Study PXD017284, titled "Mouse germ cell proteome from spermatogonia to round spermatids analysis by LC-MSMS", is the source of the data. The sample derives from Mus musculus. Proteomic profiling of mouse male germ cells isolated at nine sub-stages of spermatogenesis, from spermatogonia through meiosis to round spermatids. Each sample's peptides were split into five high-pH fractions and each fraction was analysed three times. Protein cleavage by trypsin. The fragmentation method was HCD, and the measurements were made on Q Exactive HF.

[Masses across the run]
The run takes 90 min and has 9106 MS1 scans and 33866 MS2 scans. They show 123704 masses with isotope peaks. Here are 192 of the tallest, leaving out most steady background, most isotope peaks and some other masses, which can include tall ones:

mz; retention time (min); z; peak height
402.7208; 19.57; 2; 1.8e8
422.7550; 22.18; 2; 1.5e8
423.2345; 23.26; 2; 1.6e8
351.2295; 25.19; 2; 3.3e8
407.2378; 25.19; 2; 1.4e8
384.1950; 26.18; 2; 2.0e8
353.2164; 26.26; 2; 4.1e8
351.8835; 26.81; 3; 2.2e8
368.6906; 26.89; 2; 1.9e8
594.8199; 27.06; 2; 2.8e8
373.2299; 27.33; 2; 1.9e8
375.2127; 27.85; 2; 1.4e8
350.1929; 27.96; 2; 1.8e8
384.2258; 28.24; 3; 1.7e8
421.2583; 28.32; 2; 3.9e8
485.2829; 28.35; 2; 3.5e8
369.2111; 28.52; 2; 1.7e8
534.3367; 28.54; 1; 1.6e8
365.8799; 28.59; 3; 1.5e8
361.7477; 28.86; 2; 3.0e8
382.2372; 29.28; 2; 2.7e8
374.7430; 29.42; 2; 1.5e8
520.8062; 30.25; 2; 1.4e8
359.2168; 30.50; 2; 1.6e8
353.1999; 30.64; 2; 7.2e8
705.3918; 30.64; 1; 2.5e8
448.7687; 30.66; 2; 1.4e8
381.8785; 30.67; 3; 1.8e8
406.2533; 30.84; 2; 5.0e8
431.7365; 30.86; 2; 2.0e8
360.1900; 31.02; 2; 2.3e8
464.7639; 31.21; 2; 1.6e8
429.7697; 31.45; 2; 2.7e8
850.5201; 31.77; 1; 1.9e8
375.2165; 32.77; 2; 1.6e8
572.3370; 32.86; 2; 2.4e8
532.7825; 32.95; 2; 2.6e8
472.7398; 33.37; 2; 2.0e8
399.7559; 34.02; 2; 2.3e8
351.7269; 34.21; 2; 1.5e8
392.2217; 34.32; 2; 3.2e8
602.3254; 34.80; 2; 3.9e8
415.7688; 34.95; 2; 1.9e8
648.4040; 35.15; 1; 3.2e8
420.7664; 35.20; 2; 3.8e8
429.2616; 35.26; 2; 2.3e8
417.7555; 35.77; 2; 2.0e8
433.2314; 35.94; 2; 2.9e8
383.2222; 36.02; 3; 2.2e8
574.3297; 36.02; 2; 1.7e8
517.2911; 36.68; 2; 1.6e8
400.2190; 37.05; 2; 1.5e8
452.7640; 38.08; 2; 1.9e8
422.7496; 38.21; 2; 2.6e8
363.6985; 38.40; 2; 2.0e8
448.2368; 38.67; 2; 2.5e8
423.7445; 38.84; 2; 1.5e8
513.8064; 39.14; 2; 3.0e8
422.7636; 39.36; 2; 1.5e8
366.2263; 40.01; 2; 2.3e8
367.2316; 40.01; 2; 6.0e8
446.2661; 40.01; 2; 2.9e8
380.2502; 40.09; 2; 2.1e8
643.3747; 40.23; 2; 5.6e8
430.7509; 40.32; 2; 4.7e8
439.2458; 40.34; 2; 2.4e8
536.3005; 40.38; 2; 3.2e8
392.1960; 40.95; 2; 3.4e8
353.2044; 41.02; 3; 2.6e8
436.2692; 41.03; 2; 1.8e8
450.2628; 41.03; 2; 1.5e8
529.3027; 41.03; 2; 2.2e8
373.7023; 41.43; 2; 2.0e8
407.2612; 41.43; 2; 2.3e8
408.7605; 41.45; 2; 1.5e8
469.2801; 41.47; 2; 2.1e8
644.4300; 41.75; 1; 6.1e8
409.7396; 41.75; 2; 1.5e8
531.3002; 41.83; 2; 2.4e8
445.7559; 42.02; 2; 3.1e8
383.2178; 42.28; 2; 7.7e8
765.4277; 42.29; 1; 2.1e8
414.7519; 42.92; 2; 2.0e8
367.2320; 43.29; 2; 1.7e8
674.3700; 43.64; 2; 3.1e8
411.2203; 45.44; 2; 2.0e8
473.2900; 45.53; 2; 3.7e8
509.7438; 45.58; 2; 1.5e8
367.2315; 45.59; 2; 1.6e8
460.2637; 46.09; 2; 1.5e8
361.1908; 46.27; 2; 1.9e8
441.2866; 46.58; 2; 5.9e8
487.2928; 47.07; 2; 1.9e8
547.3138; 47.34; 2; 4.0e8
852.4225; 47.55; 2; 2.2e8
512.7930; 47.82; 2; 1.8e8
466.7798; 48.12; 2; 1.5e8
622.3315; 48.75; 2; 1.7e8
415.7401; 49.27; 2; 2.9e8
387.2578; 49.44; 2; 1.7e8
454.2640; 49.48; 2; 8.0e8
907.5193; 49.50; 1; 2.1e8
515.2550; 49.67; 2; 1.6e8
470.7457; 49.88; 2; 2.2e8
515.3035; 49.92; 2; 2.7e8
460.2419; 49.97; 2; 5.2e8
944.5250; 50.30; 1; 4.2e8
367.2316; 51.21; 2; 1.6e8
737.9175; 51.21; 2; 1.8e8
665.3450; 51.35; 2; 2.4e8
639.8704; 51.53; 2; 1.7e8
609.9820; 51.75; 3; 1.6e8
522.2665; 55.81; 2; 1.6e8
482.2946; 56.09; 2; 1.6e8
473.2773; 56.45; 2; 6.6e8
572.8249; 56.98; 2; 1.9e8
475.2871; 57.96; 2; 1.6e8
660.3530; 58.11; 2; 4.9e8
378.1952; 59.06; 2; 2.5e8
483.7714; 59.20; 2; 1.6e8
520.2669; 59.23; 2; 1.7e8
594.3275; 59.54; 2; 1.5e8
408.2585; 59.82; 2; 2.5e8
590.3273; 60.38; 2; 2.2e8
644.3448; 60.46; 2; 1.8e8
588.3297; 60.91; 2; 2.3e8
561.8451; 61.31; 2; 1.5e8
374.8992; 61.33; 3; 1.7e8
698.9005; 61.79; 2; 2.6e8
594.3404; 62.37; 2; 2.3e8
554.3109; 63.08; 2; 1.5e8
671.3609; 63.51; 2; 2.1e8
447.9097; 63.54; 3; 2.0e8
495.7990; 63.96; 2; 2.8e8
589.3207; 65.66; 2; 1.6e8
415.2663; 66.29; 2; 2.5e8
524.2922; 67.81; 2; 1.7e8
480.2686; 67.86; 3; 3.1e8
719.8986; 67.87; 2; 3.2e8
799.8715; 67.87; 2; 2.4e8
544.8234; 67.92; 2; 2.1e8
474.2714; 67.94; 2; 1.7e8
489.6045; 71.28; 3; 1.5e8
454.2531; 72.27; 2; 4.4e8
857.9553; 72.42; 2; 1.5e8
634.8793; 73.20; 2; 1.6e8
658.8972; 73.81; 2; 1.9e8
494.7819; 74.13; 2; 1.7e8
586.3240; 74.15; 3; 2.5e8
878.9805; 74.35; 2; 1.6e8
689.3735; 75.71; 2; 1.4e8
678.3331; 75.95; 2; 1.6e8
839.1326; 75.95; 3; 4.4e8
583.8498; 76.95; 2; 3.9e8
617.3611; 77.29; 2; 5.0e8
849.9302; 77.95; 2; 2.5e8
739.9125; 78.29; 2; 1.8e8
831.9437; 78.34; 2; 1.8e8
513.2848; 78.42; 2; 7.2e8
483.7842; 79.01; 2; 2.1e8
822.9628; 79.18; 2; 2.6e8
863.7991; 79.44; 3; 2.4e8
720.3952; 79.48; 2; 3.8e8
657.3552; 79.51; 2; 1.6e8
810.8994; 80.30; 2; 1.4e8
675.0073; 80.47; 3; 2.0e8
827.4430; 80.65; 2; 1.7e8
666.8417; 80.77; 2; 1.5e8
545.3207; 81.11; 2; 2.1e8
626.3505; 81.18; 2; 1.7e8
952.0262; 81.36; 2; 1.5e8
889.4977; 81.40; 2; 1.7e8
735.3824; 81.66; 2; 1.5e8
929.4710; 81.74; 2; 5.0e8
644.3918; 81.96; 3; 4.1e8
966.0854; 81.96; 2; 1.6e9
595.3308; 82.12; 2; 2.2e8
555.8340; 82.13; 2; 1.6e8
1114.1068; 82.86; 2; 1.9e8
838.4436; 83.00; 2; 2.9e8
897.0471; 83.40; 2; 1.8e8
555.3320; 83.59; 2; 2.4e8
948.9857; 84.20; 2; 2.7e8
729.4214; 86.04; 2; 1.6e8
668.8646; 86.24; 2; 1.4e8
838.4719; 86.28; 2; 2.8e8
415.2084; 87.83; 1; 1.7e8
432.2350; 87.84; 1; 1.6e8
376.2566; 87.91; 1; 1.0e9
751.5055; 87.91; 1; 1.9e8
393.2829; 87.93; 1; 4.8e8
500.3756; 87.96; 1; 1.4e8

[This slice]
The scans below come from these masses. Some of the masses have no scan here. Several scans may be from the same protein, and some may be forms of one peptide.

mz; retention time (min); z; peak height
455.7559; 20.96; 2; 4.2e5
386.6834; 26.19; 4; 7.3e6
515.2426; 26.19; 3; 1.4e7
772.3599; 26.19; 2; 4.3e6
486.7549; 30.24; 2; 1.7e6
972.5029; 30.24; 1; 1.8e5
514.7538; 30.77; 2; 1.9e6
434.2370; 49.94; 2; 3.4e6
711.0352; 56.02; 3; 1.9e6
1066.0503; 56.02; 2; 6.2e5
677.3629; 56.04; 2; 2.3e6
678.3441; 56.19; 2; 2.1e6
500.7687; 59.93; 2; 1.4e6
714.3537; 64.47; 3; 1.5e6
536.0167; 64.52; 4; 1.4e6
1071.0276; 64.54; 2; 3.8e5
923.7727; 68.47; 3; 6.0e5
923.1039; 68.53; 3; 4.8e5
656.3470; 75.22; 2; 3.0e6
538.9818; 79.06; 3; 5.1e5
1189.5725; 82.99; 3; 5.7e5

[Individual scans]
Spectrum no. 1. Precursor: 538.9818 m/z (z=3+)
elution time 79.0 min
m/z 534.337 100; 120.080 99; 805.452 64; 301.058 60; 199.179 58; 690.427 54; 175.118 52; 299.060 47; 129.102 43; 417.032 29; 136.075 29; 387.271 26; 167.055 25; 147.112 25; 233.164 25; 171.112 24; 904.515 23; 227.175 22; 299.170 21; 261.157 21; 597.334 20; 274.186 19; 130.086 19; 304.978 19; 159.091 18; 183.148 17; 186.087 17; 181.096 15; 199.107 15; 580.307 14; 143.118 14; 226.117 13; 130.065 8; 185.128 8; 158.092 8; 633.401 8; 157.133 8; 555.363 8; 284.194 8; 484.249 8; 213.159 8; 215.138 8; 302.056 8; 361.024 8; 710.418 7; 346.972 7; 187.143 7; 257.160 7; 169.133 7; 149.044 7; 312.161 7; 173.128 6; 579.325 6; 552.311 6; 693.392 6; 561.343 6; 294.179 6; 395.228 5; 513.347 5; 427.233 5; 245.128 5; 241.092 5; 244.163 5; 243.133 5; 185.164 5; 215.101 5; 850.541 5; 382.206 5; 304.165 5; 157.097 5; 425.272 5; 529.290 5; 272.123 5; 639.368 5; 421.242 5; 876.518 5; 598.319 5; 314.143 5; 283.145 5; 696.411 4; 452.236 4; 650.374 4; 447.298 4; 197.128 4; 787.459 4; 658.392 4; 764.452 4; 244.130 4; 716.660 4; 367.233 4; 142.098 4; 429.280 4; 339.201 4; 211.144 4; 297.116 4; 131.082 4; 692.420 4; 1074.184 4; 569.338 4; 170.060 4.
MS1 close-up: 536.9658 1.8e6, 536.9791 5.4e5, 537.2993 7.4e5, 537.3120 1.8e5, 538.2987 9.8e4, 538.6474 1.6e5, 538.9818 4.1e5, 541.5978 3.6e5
Peak identities: 175.118 (y1); 274.186 (y2); 387.271 (y3); 534.337 (y4); 633.401 (y5); 690.427 (y6); 805.452 (y7); 904.515 (y8); 227.175 (b2); 284.194 (b3); 597.334 (b6); 710.418 (b7); 158.092 (y1-NH3); 257.160 (y2-NH3); 395.228 (b4-NH3); 579.325 (b6-H2O); 580.307 (b6-NH3); 693.392 (b7-NH3); 199.179 (a2); 569.338 (a6); 129.102 (internal-GV-CO); 143.118 (internal-IG-CO); 157.097 (internal-GV); 171.112 (internal-IG); 185.164 (internal-LV-CO); 186.087 (internal-GQ); 213.159 (internal-LV); 215.101 (internal-VD); 233.164 (internal-FL-CO); 261.157 (internal-FL); 272.123 (internal-VDG); 299.170 (internal-IGQ); 304.165 (internal-GVF); 314.143 (internal-GQQ); 120.080 (imm(F))
First choice: LIGQQGLVDGVFLVR isolated at M+1 (prob. 0.99)
Source protein: Growth factor receptor-bound protein 7 (Grb7, Q03160)

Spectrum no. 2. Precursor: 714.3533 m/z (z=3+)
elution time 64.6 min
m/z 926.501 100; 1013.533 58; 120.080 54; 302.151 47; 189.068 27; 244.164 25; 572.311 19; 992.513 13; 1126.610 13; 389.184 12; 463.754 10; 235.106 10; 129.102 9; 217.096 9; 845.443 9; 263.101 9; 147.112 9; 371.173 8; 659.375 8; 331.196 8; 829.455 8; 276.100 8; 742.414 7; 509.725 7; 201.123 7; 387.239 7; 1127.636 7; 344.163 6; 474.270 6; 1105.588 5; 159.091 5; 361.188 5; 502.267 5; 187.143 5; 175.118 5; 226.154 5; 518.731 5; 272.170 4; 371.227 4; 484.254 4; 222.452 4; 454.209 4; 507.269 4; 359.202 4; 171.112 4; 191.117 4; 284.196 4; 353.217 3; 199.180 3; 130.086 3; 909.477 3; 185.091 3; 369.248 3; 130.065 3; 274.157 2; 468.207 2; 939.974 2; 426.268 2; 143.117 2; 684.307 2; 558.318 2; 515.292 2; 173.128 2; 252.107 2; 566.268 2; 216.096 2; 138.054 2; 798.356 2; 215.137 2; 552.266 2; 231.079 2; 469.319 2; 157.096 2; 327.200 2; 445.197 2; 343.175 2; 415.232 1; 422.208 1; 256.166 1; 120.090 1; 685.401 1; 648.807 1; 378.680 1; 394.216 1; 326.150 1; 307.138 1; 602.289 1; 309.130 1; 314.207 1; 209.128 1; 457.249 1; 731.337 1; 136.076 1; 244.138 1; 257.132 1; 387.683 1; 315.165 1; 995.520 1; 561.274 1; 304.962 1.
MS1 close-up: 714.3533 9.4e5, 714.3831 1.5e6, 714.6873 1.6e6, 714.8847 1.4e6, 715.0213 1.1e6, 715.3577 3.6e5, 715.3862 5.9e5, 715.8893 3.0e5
Peak identities: 147.112 (y1); 244.164 (y2); 331.196 (y3); 558.318 (y5); 659.375 (y6); 845.443 (y7); 992.513 (y8); 1105.588 (y9); 939.974 (y17^2+); 263.101 (b2); 684.307 (b7); 798.356 (b8); 468.207 (b9^2+); 518.731 (b10^2+); 648.807 (b12^2+); 129.102 (y1-H2O); 130.086 (y1-NH3); 226.154 (y2-H2O); 157.096 (y3-H2O^2+); 426.268 (y4-H2O); 509.725 (b10-H2O^2+); 566.268 (b11-H2O^2+); 235.106 (a2); 252.107 (internal-GGH); 309.130 (internal-GGGH); 315.165 (internal-NLS); 120.080 (imm(F)); 159.091 (imm(W))
First choice: FN(+0.98)GGGHINHTIFWTNLSPK (prob. 0.98)
Source protein: Superoxide dismutase [Mn], mitochondrial (Sod2, P09671)

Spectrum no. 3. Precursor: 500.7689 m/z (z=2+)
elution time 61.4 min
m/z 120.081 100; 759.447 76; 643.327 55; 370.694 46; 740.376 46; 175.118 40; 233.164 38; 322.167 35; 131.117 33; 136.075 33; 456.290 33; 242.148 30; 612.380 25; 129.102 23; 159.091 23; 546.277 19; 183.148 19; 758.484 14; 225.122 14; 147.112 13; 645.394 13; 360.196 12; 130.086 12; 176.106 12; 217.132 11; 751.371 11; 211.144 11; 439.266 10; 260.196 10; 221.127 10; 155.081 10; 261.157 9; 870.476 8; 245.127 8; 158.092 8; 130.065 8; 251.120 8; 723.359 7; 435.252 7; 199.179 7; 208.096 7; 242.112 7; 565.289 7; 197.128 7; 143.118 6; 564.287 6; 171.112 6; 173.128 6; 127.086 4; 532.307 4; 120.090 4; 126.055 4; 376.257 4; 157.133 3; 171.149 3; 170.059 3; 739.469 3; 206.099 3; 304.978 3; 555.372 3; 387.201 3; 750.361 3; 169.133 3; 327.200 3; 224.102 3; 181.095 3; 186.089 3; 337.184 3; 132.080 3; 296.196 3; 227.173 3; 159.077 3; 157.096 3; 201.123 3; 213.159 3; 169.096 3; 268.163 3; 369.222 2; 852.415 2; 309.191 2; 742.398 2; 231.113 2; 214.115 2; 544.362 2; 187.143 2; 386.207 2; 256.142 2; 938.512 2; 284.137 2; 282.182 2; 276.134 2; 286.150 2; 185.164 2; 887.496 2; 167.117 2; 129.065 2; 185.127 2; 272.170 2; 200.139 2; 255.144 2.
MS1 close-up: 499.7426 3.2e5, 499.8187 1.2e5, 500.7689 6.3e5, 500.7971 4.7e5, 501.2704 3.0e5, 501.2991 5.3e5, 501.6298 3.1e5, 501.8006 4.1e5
Peak identities: 175.118 (y1); 360.196 (y3); 546.277 (y4); 643.327 (y5); 322.167 (y5^2+); 740.376 (y6); 370.694 (y6^2+); 261.157 (b2); 158.092 (y1-NH3); 286.150 (y2-NH3); 723.359 (y6-NH3); 233.164 (a2); 217.132 (internal-FP-CO); 245.127 (internal-FP); 256.142 (internal-PW-CO); 284.137 (internal-PW); 120.081 (imm(F)); 159.091 (imm(W))
First choice: IFPPWGQR (prob. 0.98)
Source protein: Predicted gene 4779 (Gm4779, A0A1B0GR91)

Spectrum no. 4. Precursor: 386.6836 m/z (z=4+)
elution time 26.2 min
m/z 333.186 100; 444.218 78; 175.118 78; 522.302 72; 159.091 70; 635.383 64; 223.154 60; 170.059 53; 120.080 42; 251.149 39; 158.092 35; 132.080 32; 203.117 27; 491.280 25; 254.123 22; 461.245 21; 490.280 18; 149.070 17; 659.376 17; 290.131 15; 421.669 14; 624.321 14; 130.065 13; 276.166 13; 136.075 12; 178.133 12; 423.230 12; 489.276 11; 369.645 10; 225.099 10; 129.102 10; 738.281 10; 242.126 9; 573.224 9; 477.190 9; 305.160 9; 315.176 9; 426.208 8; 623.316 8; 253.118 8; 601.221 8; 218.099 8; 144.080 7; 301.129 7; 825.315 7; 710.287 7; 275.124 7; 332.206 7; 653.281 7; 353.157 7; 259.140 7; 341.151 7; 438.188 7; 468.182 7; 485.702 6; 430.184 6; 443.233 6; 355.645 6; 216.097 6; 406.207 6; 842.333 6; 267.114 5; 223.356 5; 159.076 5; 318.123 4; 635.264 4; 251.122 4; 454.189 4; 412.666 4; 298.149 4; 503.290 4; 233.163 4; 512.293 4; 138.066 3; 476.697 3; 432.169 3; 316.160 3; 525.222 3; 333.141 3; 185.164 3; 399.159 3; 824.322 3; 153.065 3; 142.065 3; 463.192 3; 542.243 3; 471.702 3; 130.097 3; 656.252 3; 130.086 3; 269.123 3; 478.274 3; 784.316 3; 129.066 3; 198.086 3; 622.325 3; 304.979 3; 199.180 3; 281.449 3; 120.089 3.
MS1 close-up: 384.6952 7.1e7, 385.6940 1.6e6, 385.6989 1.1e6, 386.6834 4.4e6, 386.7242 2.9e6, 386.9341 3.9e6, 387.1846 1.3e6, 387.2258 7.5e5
Peak identities: 175.118 (y1); 276.166 (y2); 333.186 (y3); 461.245 (y4); 318.123 (b2); 842.333 (b6); 421.669 (b6^2+); 281.449 (b6^3+); 485.702 (b7^2+); 542.243 (b8^2+); 158.092 (y1-NH3); 259.140 (y2-NH3); 315.176 (y3-H2O); 316.160 (y3-NH3); 443.233 (y4-H2O); 444.218 (y4-NH3); 824.322 (b6-H2O); 412.666 (b6-H2O^2+); 476.697 (b7-H2O^2+); 477.190 (b7-NH3^2+); 290.131 (a2); 353.157 (internal-HSQ); 432.169 (internal-MYH); 438.188 (internal-YHH); 525.222 (internal-YHHS); 136.075 (imm(Y)); 159.091 (imm(W))
First choice: WMYHHSQLQGTR (prob. 0.99)
Source protein: Aflatoxin B1 aldehyde reductase member 2 (Akr7a2, Q8CG76)

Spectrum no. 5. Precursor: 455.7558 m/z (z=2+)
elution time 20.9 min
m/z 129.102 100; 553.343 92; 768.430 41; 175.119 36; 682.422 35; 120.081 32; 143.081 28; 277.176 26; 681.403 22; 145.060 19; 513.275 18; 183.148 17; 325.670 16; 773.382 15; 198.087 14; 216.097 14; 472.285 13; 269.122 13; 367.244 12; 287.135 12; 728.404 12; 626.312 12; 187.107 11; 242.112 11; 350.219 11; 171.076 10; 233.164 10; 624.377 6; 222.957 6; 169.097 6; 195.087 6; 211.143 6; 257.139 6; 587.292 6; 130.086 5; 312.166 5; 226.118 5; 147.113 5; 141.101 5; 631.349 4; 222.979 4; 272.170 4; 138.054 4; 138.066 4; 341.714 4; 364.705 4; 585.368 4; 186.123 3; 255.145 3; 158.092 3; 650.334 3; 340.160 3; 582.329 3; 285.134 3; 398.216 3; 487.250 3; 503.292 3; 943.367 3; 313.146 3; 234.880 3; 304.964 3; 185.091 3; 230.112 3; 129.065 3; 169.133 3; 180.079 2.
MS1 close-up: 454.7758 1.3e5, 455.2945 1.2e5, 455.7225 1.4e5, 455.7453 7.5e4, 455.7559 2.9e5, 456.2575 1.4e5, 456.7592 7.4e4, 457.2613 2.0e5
Peak identities: 187.107 (y2); 553.343 (y5); 277.176 (y5^2+); 624.377 (y6); 681.403 (y7); 768.430 (y8); 143.081 (b2); 230.112 (b3); 287.135 (b4); 169.097 (y2-H2O); 269.122 (b4-H2O); 340.160 (b5-H2O); 198.087 (internal-ASG-H2O); 216.097 (internal-ASG); 226.118 (internal-GAP); 367.244 (internal-PLR)
First choice: AASGAPLRPA (prob. 0.99)
Source protein: Aflatoxin B1 aldehyde reductase member 2 (Akr7a2, Q8CG76)

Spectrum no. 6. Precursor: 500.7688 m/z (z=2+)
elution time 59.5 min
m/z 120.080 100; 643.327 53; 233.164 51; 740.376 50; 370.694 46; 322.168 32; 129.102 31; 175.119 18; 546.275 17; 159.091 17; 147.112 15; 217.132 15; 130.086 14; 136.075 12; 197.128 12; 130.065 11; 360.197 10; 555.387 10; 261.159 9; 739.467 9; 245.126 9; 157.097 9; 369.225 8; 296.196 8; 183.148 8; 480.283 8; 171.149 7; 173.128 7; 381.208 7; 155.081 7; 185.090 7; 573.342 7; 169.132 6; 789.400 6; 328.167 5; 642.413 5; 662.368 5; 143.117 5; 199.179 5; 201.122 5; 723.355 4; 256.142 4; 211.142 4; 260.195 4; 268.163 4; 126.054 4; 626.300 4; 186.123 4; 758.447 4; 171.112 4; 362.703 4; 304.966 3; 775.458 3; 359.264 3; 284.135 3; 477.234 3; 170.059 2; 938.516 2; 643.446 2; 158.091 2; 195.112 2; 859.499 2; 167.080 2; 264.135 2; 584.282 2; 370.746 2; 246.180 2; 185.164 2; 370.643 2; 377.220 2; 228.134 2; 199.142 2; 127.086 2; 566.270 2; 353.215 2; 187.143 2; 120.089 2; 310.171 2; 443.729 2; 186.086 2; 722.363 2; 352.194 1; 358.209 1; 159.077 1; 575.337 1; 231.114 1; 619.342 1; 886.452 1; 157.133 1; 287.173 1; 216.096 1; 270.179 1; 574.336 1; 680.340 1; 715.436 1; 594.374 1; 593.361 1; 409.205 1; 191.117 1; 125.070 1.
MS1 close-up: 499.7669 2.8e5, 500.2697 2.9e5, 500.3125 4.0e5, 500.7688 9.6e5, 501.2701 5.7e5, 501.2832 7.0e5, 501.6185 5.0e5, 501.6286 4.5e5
The same precursor as scan 3, but 2 min earlier. Recurring here: that scan's b2, y1, y3, y4, y5, y5^2+, y6 and y6^2+.
Peak identities: 175.119 (y1); 360.197 (y3); 546.275 (y4); 643.327 (y5); 322.168 (y5^2+); 740.376 (y6); 370.694 (y6^2+); 261.159 (b2); 358.209 (b3); 158.091 (y1-NH3); 626.300 (y5-NH3); 723.355 (y6-NH3); 233.164 (a2); 186.086 (internal-GQ); 195.112 (internal-PP); 217.132 (internal-FP-CO); 245.126 (internal-FP); 566.270 (internal-PPWGQ); 120.080 (imm(F)); 159.091 (imm(W))
First choice: IFPPWGQR (prob. 0.98)
Source protein: Predicted gene 4779 (Gm4779, A0A1B0GR91)
Looks chimeric with: VVPGIVYLGHVPPR, 3+, precursor 501.63. Ions: 199.142 (b2); 296.196 (b3); 353.215 (b4); 369.225 (y3); 662.368 (y6); 775.458 (y7); 938.516 (y8)

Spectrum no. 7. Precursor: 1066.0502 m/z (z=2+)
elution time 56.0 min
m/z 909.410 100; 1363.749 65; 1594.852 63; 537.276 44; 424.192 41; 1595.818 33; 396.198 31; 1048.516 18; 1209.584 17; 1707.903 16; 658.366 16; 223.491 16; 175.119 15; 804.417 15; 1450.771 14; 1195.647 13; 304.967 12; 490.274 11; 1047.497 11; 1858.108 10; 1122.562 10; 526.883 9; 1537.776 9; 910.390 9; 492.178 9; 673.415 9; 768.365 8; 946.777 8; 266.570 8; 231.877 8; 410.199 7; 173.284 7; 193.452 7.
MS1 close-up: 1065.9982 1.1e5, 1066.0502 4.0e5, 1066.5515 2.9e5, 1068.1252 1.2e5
Peak identities: 175.119 (y1); 490.274 (y4); 658.366 (y6); 1195.647 (y12); 1363.749 (y14); 1450.771 (y15); 1594.852 (y17); 1707.903 (y18); 424.192 (b5); 537.276 (b6); 768.365 (b9); 396.198 (a5)
First choice: SAAGHLGSSPAGPVGINPAPFAR (prob. 0.90)
Source protein: Decreased expression in renal and prostate cancer protein (Derpc, P0CG14)

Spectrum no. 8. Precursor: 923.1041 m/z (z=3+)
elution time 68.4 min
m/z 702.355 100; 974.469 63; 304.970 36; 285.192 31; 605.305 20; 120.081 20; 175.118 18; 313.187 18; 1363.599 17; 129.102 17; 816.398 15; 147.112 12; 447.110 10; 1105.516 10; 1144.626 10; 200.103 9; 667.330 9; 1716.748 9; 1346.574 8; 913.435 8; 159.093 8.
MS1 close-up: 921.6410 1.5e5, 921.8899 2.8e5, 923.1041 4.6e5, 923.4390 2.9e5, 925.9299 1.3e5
Peak identities: 175.118 (y1); 605.305 (y5); 702.355 (y6); 816.398 (y7); 974.469 (y9); 1105.516 (y10); 1363.599 (y13); 200.103 (b3); 313.187 (b4); 1346.574 (y13-NH3); 285.192 (a4); 120.081 (imm(F))
First choice: AAGLLGTNSVSFSQASGNMGTNPPTMTR (prob. 0.90)
Source protein: Decreased expression in renal and prostate cancer protein (Derpc, P0CG14)

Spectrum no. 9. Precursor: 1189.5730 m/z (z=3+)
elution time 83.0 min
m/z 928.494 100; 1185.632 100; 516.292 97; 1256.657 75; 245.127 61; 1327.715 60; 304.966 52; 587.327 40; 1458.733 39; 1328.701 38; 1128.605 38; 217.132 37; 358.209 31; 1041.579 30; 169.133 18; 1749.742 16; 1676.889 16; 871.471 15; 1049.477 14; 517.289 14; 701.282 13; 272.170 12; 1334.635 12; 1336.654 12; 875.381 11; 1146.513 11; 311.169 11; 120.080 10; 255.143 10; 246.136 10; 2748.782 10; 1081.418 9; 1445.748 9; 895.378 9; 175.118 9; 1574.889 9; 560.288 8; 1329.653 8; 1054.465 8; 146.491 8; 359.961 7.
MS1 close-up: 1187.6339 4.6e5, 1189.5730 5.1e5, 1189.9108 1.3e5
Peak identities: 175.118 (y1); 272.170 (y2); 516.292 (y4); 587.327 (y5); 871.471 (y8); 928.494 (y9); 1041.579 (y10); 1128.605 (y11); 1185.632 (y12); 1256.657 (y13); 1327.715 (y14); 1458.733 (y15); 1049.477 (b11); 1749.742 (b18); 875.381 (b18^2+); 255.143 (y2-NH3); 895.378 (b10-NH3); 1146.513 (b23-NH3^2+); 217.132 (internal-PF-CO); 245.127 (internal-PF); 311.169 (internal-GGPV); 358.209 (internal-PFL); 560.288 (internal-PFLMA); 120.080 (imm(F))
First choice: LDGGPVMNAGHPMGVNSDPFLMAAGSLGGNLAPFPR isolated at M+2 (prob. 0.90)
Source protein: Decreased expression in renal and prostate cancer protein (Derpc, P0CG14)

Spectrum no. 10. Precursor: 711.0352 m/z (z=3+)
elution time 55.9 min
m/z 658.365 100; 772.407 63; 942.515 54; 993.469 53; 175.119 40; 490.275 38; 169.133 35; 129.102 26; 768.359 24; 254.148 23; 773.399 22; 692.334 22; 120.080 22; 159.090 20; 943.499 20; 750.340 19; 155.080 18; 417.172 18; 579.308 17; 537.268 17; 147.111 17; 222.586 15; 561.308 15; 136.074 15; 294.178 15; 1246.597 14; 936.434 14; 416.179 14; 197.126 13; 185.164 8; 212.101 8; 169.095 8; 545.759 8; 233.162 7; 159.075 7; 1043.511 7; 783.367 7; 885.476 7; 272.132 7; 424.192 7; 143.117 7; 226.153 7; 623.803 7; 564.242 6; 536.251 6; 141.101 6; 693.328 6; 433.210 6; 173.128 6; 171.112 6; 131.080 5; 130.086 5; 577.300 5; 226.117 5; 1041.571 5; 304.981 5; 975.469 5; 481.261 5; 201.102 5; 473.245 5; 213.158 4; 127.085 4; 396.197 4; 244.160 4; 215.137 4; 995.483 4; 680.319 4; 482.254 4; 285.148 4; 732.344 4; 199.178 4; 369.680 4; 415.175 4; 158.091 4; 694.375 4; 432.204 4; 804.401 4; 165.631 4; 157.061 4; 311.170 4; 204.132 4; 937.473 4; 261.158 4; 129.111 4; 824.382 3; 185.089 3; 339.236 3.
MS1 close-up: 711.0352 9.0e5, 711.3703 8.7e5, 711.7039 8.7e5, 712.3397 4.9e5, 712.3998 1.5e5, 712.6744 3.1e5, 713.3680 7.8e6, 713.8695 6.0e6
Same neutral mass as scan 7, in a different charge state and at about the same time. The peaks in common include scan 7's b5, b6, b9, y1, y4 and y6.
Peak identities: 175.119 (y1); 490.275 (y4); 561.308 (y5); 658.365 (y6); 772.407 (y7); 885.476 (y8); 942.515 (y9); 1041.571 (y10); 159.075 (b2); 424.192 (b5); 537.268 (b6); 768.359 (b9); 433.210 (b10^2+); 936.434 (b11); 993.469 (b12); 545.759 (b13^2+); 1246.597 (b15); 623.803 (b15^2+); 158.091 (y1-NH3); 473.245 (y4-NH3); 212.101 (b3-H2O); 750.340 (b9-H2O); 975.469 (b12-H2O); 131.080 (a2); 396.197 (a5); 127.085 (internal-GP-CO); 141.101 (internal-PA-CO); 143.117 (internal-LG-CO); 155.080 (internal-GP); 169.095 (internal-PA); 169.133 (internal-PV-CO); 171.112 (internal-LG); 197.126 (internal-PV); 226.117 (internal-PAG); 254.148 (internal-GPV); 311.170 (internal-GPVG); 120.080 (imm(F)); 129.111 (imm(R))
First choice: SAAGHLGSSPAGPVGINPAPFAR (prob. 0.99)
Source protein: Decreased expression in renal and prostate cancer protein (Derpc, P0CG14)

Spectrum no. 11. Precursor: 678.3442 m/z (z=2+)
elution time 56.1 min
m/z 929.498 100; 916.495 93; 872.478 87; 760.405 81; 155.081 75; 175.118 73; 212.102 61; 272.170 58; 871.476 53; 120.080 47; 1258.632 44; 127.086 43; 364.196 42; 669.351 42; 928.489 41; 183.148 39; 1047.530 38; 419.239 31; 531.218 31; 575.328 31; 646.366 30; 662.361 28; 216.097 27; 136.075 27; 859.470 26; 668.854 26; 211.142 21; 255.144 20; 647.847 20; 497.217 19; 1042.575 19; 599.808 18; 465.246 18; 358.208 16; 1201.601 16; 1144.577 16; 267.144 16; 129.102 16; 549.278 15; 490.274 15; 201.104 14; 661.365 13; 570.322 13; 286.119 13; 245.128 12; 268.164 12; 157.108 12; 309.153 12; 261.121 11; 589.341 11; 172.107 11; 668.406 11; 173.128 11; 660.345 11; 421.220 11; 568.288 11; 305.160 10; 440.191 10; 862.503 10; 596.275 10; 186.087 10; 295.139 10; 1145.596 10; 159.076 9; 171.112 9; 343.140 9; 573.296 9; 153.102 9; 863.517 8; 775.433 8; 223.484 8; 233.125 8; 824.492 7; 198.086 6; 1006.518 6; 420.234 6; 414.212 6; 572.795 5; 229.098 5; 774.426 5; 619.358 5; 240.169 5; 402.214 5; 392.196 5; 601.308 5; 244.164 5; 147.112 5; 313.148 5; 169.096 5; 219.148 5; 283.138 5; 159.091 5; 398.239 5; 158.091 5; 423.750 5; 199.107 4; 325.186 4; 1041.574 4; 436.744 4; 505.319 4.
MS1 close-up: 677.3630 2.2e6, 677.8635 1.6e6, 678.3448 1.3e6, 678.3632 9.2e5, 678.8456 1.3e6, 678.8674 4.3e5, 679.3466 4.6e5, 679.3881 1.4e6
Peak identities: 175.118 (y1); 272.170 (y2); 419.239 (y3); 575.328 (y5); 646.366 (y6); 760.405 (y7); 859.470 (y8); 916.495 (y9); 1047.530 (y10); 1144.577 (y11); 572.795 (y11^2+); 1201.601 (y12); 601.308 (y12^2+); 1258.632 (y13); 155.081 (b2); 212.102 (b3); 309.153 (b4); 440.191 (b5); 497.217 (b6); 596.275 (b7); 157.108 (y1-H2O); 158.091 (y1-NH3); 255.144 (y2-NH3); 402.214 (y3-NH3); 127.086 (a2); 568.288 (a7); 669.351 (precursor-H2O^2+); 186.087 (internal-NA); 201.104 (internal-PM-CO); 229.098 (internal-PM); 245.128 (internal-FP); 286.119 (internal-GPM); 343.140 (internal-GGPM); 120.080 (imm(F))
First choice: PGGPMGVNAGVFPR (prob. 0.99)
Source protein: Decreased expression in renal and prostate cancer protein (Derpc, P0CG14)

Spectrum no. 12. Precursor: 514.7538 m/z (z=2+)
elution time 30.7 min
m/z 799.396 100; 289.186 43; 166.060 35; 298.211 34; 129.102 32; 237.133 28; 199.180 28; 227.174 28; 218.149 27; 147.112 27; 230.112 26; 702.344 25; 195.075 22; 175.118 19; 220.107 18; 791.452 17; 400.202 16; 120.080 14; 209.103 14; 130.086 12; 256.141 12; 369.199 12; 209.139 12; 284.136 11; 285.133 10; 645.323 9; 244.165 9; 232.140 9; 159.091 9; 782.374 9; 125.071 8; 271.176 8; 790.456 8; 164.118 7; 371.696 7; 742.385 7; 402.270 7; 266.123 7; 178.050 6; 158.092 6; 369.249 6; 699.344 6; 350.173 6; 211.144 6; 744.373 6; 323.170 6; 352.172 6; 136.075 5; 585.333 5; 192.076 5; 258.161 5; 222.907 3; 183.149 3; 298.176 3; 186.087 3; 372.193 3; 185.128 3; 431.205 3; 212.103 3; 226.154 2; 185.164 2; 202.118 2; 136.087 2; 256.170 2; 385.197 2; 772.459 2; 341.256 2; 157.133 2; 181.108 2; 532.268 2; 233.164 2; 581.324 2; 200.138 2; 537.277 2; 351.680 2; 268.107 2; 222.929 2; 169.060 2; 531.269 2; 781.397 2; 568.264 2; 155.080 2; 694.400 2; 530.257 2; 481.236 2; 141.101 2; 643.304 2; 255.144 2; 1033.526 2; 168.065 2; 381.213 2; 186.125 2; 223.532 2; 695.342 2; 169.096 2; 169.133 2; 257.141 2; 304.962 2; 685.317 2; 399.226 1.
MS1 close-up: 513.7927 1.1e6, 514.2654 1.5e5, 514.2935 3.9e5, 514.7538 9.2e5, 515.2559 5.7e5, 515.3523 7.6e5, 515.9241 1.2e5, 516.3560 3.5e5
Peak identities: 175.118 (y1); 232.140 (y2); 369.199 (y3); 702.344 (y5); 351.680 (y5^2+); 799.396 (y6); 400.202 (y6^2+); 230.112 (b2); 158.092 (y1-NH3); 352.172 (y3-NH3); 685.317 (y5-NH3); 782.374 (y6-NH3); 212.103 (b2-H2O); 202.118 (a2); 431.205 (internal-PWF); 568.264 (internal-PWFH); 120.080 (imm(F)); 159.091 (imm(W))
First choice: TQPWFHGR (prob. 0.95)
Source protein: Growth factor receptor-bound protein 7 (Grb7, Q03160)

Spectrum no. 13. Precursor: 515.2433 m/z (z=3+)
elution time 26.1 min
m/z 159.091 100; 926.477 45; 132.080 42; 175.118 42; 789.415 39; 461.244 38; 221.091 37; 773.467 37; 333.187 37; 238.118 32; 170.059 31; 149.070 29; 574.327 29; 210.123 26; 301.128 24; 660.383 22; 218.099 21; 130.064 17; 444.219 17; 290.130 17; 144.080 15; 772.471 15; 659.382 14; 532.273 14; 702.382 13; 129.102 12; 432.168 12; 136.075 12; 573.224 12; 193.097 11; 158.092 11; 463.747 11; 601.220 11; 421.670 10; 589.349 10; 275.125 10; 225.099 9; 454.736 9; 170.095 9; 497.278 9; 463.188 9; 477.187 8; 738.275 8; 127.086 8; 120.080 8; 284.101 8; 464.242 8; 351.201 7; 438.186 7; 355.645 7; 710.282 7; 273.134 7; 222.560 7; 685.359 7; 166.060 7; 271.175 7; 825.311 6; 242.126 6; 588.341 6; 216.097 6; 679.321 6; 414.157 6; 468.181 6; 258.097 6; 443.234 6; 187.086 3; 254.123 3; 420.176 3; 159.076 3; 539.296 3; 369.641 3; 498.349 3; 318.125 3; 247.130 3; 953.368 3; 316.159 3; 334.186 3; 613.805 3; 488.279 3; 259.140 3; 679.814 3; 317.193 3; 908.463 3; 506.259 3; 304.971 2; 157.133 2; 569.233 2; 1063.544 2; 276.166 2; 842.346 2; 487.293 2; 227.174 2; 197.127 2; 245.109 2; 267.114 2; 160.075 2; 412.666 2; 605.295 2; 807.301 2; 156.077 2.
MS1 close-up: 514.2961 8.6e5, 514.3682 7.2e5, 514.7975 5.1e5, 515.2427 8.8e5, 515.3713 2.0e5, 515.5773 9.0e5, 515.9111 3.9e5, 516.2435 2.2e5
The same neutral mass as scan 4, in a different charge state and at about the same time. Recurring here: that scan's b2, b6, b6^2+, y1, y2, y3 and y4.
Peak identities: 175.118 (y1); 276.166 (y2); 333.187 (y3); 461.244 (y4); 574.327 (y5); 702.382 (y6); 789.415 (y7); 926.477 (y8); 463.747 (y8^2+); 1063.544 (y9); 532.273 (y9^2+); 613.805 (y10^2+); 679.321 (y11^2+); 318.125 (b2); 842.346 (b6); 421.670 (b6^2+); 158.092 (y1-NH3); 259.140 (y2-NH3); 316.159 (y3-NH3); 443.234 (y4-H2O); 444.219 (y4-NH3); 685.359 (y6-NH3); 908.463 (y8-H2O); 454.736 (y8-H2O^2+); 605.295 (y10-NH3^2+); 463.188 (b3-H2O); 412.666 (b6-H2O^2+); 953.368 (b7-NH3); 477.187 (b7-NH3^2+); 290.130 (a2); 159.076 (internal-GT); 216.097 (internal-SQ); 225.099 (internal-HS); 247.130 (internal-HH-CO); 273.134 (internal-YH-CO); 275.125 (internal-HH); 301.128 (internal-YH); 432.168 (internal-MYH); 438.186 (internal-YHH); 136.075 (imm(Y)); 159.091 (imm(W))
First choice: WMYHHSQLQGTR (prob. 0.99)
Source protein: Aflatoxin B1 aldehyde reductase member 2 (Akr7a2, Q8CG76)

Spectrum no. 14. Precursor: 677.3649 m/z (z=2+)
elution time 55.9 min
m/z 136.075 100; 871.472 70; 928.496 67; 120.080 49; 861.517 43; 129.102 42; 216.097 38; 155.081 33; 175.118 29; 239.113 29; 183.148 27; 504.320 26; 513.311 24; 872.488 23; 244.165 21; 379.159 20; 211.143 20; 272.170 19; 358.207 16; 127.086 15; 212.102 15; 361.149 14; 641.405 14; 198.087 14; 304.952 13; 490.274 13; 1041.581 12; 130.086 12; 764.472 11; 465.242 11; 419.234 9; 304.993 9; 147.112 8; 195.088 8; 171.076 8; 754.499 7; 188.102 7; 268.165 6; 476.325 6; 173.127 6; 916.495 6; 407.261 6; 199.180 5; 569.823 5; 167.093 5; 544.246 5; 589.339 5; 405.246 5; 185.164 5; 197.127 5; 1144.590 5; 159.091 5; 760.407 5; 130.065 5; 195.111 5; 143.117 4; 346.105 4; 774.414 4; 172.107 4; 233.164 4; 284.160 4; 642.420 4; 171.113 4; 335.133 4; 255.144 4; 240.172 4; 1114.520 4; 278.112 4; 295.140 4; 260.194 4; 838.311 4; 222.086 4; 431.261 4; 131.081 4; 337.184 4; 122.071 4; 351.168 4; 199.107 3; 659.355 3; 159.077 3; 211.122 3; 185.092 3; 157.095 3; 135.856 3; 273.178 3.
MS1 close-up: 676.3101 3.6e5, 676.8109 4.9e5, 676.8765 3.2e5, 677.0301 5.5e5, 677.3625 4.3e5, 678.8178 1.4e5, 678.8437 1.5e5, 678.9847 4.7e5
Peak identities: 175.118 (y1); 272.170 (y2); 419.234 (y3); 490.274 (y4); 589.339 (y5); 774.414 (y7); 871.472 (y8); 928.496 (y9); 1041.581 (y10); 569.823 (y11^2+); 159.077 (b2); 216.097 (b3); 255.144 (y2-NH3); 198.087 (b3-H2O); 295.140 (b4-H2O); 465.242 (b6-H2O); 131.081 (a2); 188.102 (a3); 212.102 (internal-GPG); 268.165 (internal-GPL); 120.080 (imm(F))
First choice: SAGPLGPGQVAFPR (prob. 0.99)
Source protein: Decreased expression in renal and prostate cancer protein (Derpc, P0CG14)

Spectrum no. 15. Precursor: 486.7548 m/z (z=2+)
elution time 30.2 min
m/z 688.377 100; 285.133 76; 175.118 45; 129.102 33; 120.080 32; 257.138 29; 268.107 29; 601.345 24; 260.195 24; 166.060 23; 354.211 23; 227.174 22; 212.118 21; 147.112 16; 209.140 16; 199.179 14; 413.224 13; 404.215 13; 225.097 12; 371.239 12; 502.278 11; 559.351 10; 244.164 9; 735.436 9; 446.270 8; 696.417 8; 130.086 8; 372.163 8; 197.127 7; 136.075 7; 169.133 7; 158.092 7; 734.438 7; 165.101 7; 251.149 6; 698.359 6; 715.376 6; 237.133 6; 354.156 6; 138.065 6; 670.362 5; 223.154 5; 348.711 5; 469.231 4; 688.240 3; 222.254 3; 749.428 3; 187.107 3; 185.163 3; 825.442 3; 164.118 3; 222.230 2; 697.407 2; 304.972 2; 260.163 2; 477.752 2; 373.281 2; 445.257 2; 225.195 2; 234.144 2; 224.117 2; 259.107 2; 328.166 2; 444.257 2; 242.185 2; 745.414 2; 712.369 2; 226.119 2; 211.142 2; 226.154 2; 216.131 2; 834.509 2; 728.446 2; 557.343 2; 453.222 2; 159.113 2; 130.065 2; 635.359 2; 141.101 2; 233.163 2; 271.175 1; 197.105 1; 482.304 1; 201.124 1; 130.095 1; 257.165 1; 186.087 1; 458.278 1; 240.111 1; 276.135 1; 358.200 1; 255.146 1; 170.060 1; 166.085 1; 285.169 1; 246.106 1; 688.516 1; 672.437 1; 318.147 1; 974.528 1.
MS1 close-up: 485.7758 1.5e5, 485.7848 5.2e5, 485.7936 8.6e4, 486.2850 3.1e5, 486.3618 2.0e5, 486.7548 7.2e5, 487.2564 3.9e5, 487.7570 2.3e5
Peak identities: 175.118 (y1); 371.239 (y3); 502.278 (y4); 601.345 (y5); 688.377 (y6); 825.442 (y7); 413.224 (y7^2+); 285.133 (b2); 372.163 (b3); 158.092 (y1-NH3); 354.211 (y3-NH3); 670.362 (y6-H2O); 404.215 (y7-H2O^2+); 354.156 (b3-H2O); 453.222 (b4-H2O); 257.138 (a2); 477.752 (precursor-H2O^2+); 159.113 (internal-SV-CO); 169.133 (internal-PV-CO); 187.107 (internal-SV); 197.127 (internal-PV); 225.097 (internal-HS); 318.147 (internal-SVM); 328.166 (internal-VMP); 120.080 (imm(F))
First choice: FHSVMPVR (prob. 0.99)
Source protein: Protection of telomeres protein 1 (Pot1, Q91WC1)

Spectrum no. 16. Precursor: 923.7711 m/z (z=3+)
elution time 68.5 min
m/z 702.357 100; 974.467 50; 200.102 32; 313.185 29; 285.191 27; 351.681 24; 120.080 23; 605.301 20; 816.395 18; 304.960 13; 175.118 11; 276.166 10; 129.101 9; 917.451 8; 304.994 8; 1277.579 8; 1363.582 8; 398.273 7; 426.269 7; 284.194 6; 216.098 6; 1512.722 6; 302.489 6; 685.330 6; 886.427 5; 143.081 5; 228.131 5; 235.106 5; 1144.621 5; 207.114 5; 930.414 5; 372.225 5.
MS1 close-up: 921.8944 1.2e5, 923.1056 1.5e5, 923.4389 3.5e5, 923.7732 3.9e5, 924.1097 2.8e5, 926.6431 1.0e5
Peak identities: 175.118 (y1); 276.166 (y2); 605.301 (y5); 702.357 (y6); 351.681 (y6^2+); 816.395 (y7); 917.451 (y8); 974.467 (y9); 143.081 (b2); 200.102 (b3); 313.185 (b4); 426.269 (b5); 685.330 (y6-NH3); 285.191 (a4); 398.273 (a5); 207.114 (internal-SF-CO); 216.098 (internal-TN); 235.106 (internal-SF); 284.194 (internal-GLL); 120.080 (imm(F))
First choice: AAGLLGTNSVSFSQASGNMGTNPPTMTR isolated at M+2 (prob. 0.85)
Source protein: Decreased expression in renal and prostate cancer protein (Derpc, P0CG14)

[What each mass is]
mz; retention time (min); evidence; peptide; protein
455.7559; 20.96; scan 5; AASGAPLRPA; Akr7a2
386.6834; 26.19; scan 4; WMYHHSQLQGTR; Akr7a2
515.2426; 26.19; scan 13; WMYHHSQLQGTR; Akr7a2
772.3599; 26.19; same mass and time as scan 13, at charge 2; WMYHHSQLQGTR; Akr7a2
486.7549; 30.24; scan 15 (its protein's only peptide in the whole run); FHSVMPVR; Pot1 (rests on one peptide)
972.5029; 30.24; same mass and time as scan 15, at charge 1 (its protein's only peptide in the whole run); FHSVMPVR; Pot1 (rests on one peptide)
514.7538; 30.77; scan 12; TQPWFHGR; Grb7
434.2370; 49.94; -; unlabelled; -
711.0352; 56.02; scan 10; SAAGHLGSSPAGPVGINPAPFAR; Derpc
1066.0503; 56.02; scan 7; SAAGHLGSSPAGPVGINPAPFAR; Derpc
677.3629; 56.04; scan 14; SAGPLGPGQVAFPR; Derpc
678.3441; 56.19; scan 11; PGGPMGVNAGVFPR; Derpc
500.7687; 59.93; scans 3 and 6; IFPPWGQR; Predicted gene 4779 (A0A1B0GR91)
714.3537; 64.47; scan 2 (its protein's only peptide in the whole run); FN(+0.98)GGGHINHTIFWTNLSPK; Sod2 (rests on one peptide)
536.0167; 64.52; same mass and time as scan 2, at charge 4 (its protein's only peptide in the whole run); FN(+0.98)GGGHINHTIFWTNLSPK; Sod2 (rests on one peptide)
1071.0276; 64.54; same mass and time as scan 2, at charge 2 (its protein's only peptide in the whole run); FN(+0.98)GGGHINHTIFWTNLSPK; Sod2 (rests on one peptide)
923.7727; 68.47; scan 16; AAGLLGTNSVSFSQASGNMGTNPPTMTR isolated at M+2; Derpc
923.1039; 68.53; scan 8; AAGLLGTNSVSFSQASGNMGTNPPTMTR; Derpc
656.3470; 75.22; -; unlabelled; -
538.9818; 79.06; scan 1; LIGQQGLVDGVFLVR isolated at M+1; Grb7
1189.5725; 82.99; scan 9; LDGGPVMNAGHPMGVNSDPFLMAAGSLGGNLAPFPR isolated at M+2; Derpc

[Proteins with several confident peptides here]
- Scans 1 and 12: 2 peptides of Growth factor receptor-bound protein 7 (Grb7, Q03160). These scans cover residues 431-438 and 447-461 of its 535 residues.
- Scans 4, 5 and 13: 2 peptides of Aflatoxin B1 aldehyde reductase member 2 (Akr7a2, Q8CG76). These scans cover residues 38-47 and 306-317 of its 367 residues.
- Scans 7, 8, 9, 10, 11, 14 and 16: 5 peptides of Decreased expression in renal and prostate cancer protein (Derpc, P0CG14). These scans cover residues 26-61, 285-312, 355-368 and 439-475 of its 533 residues.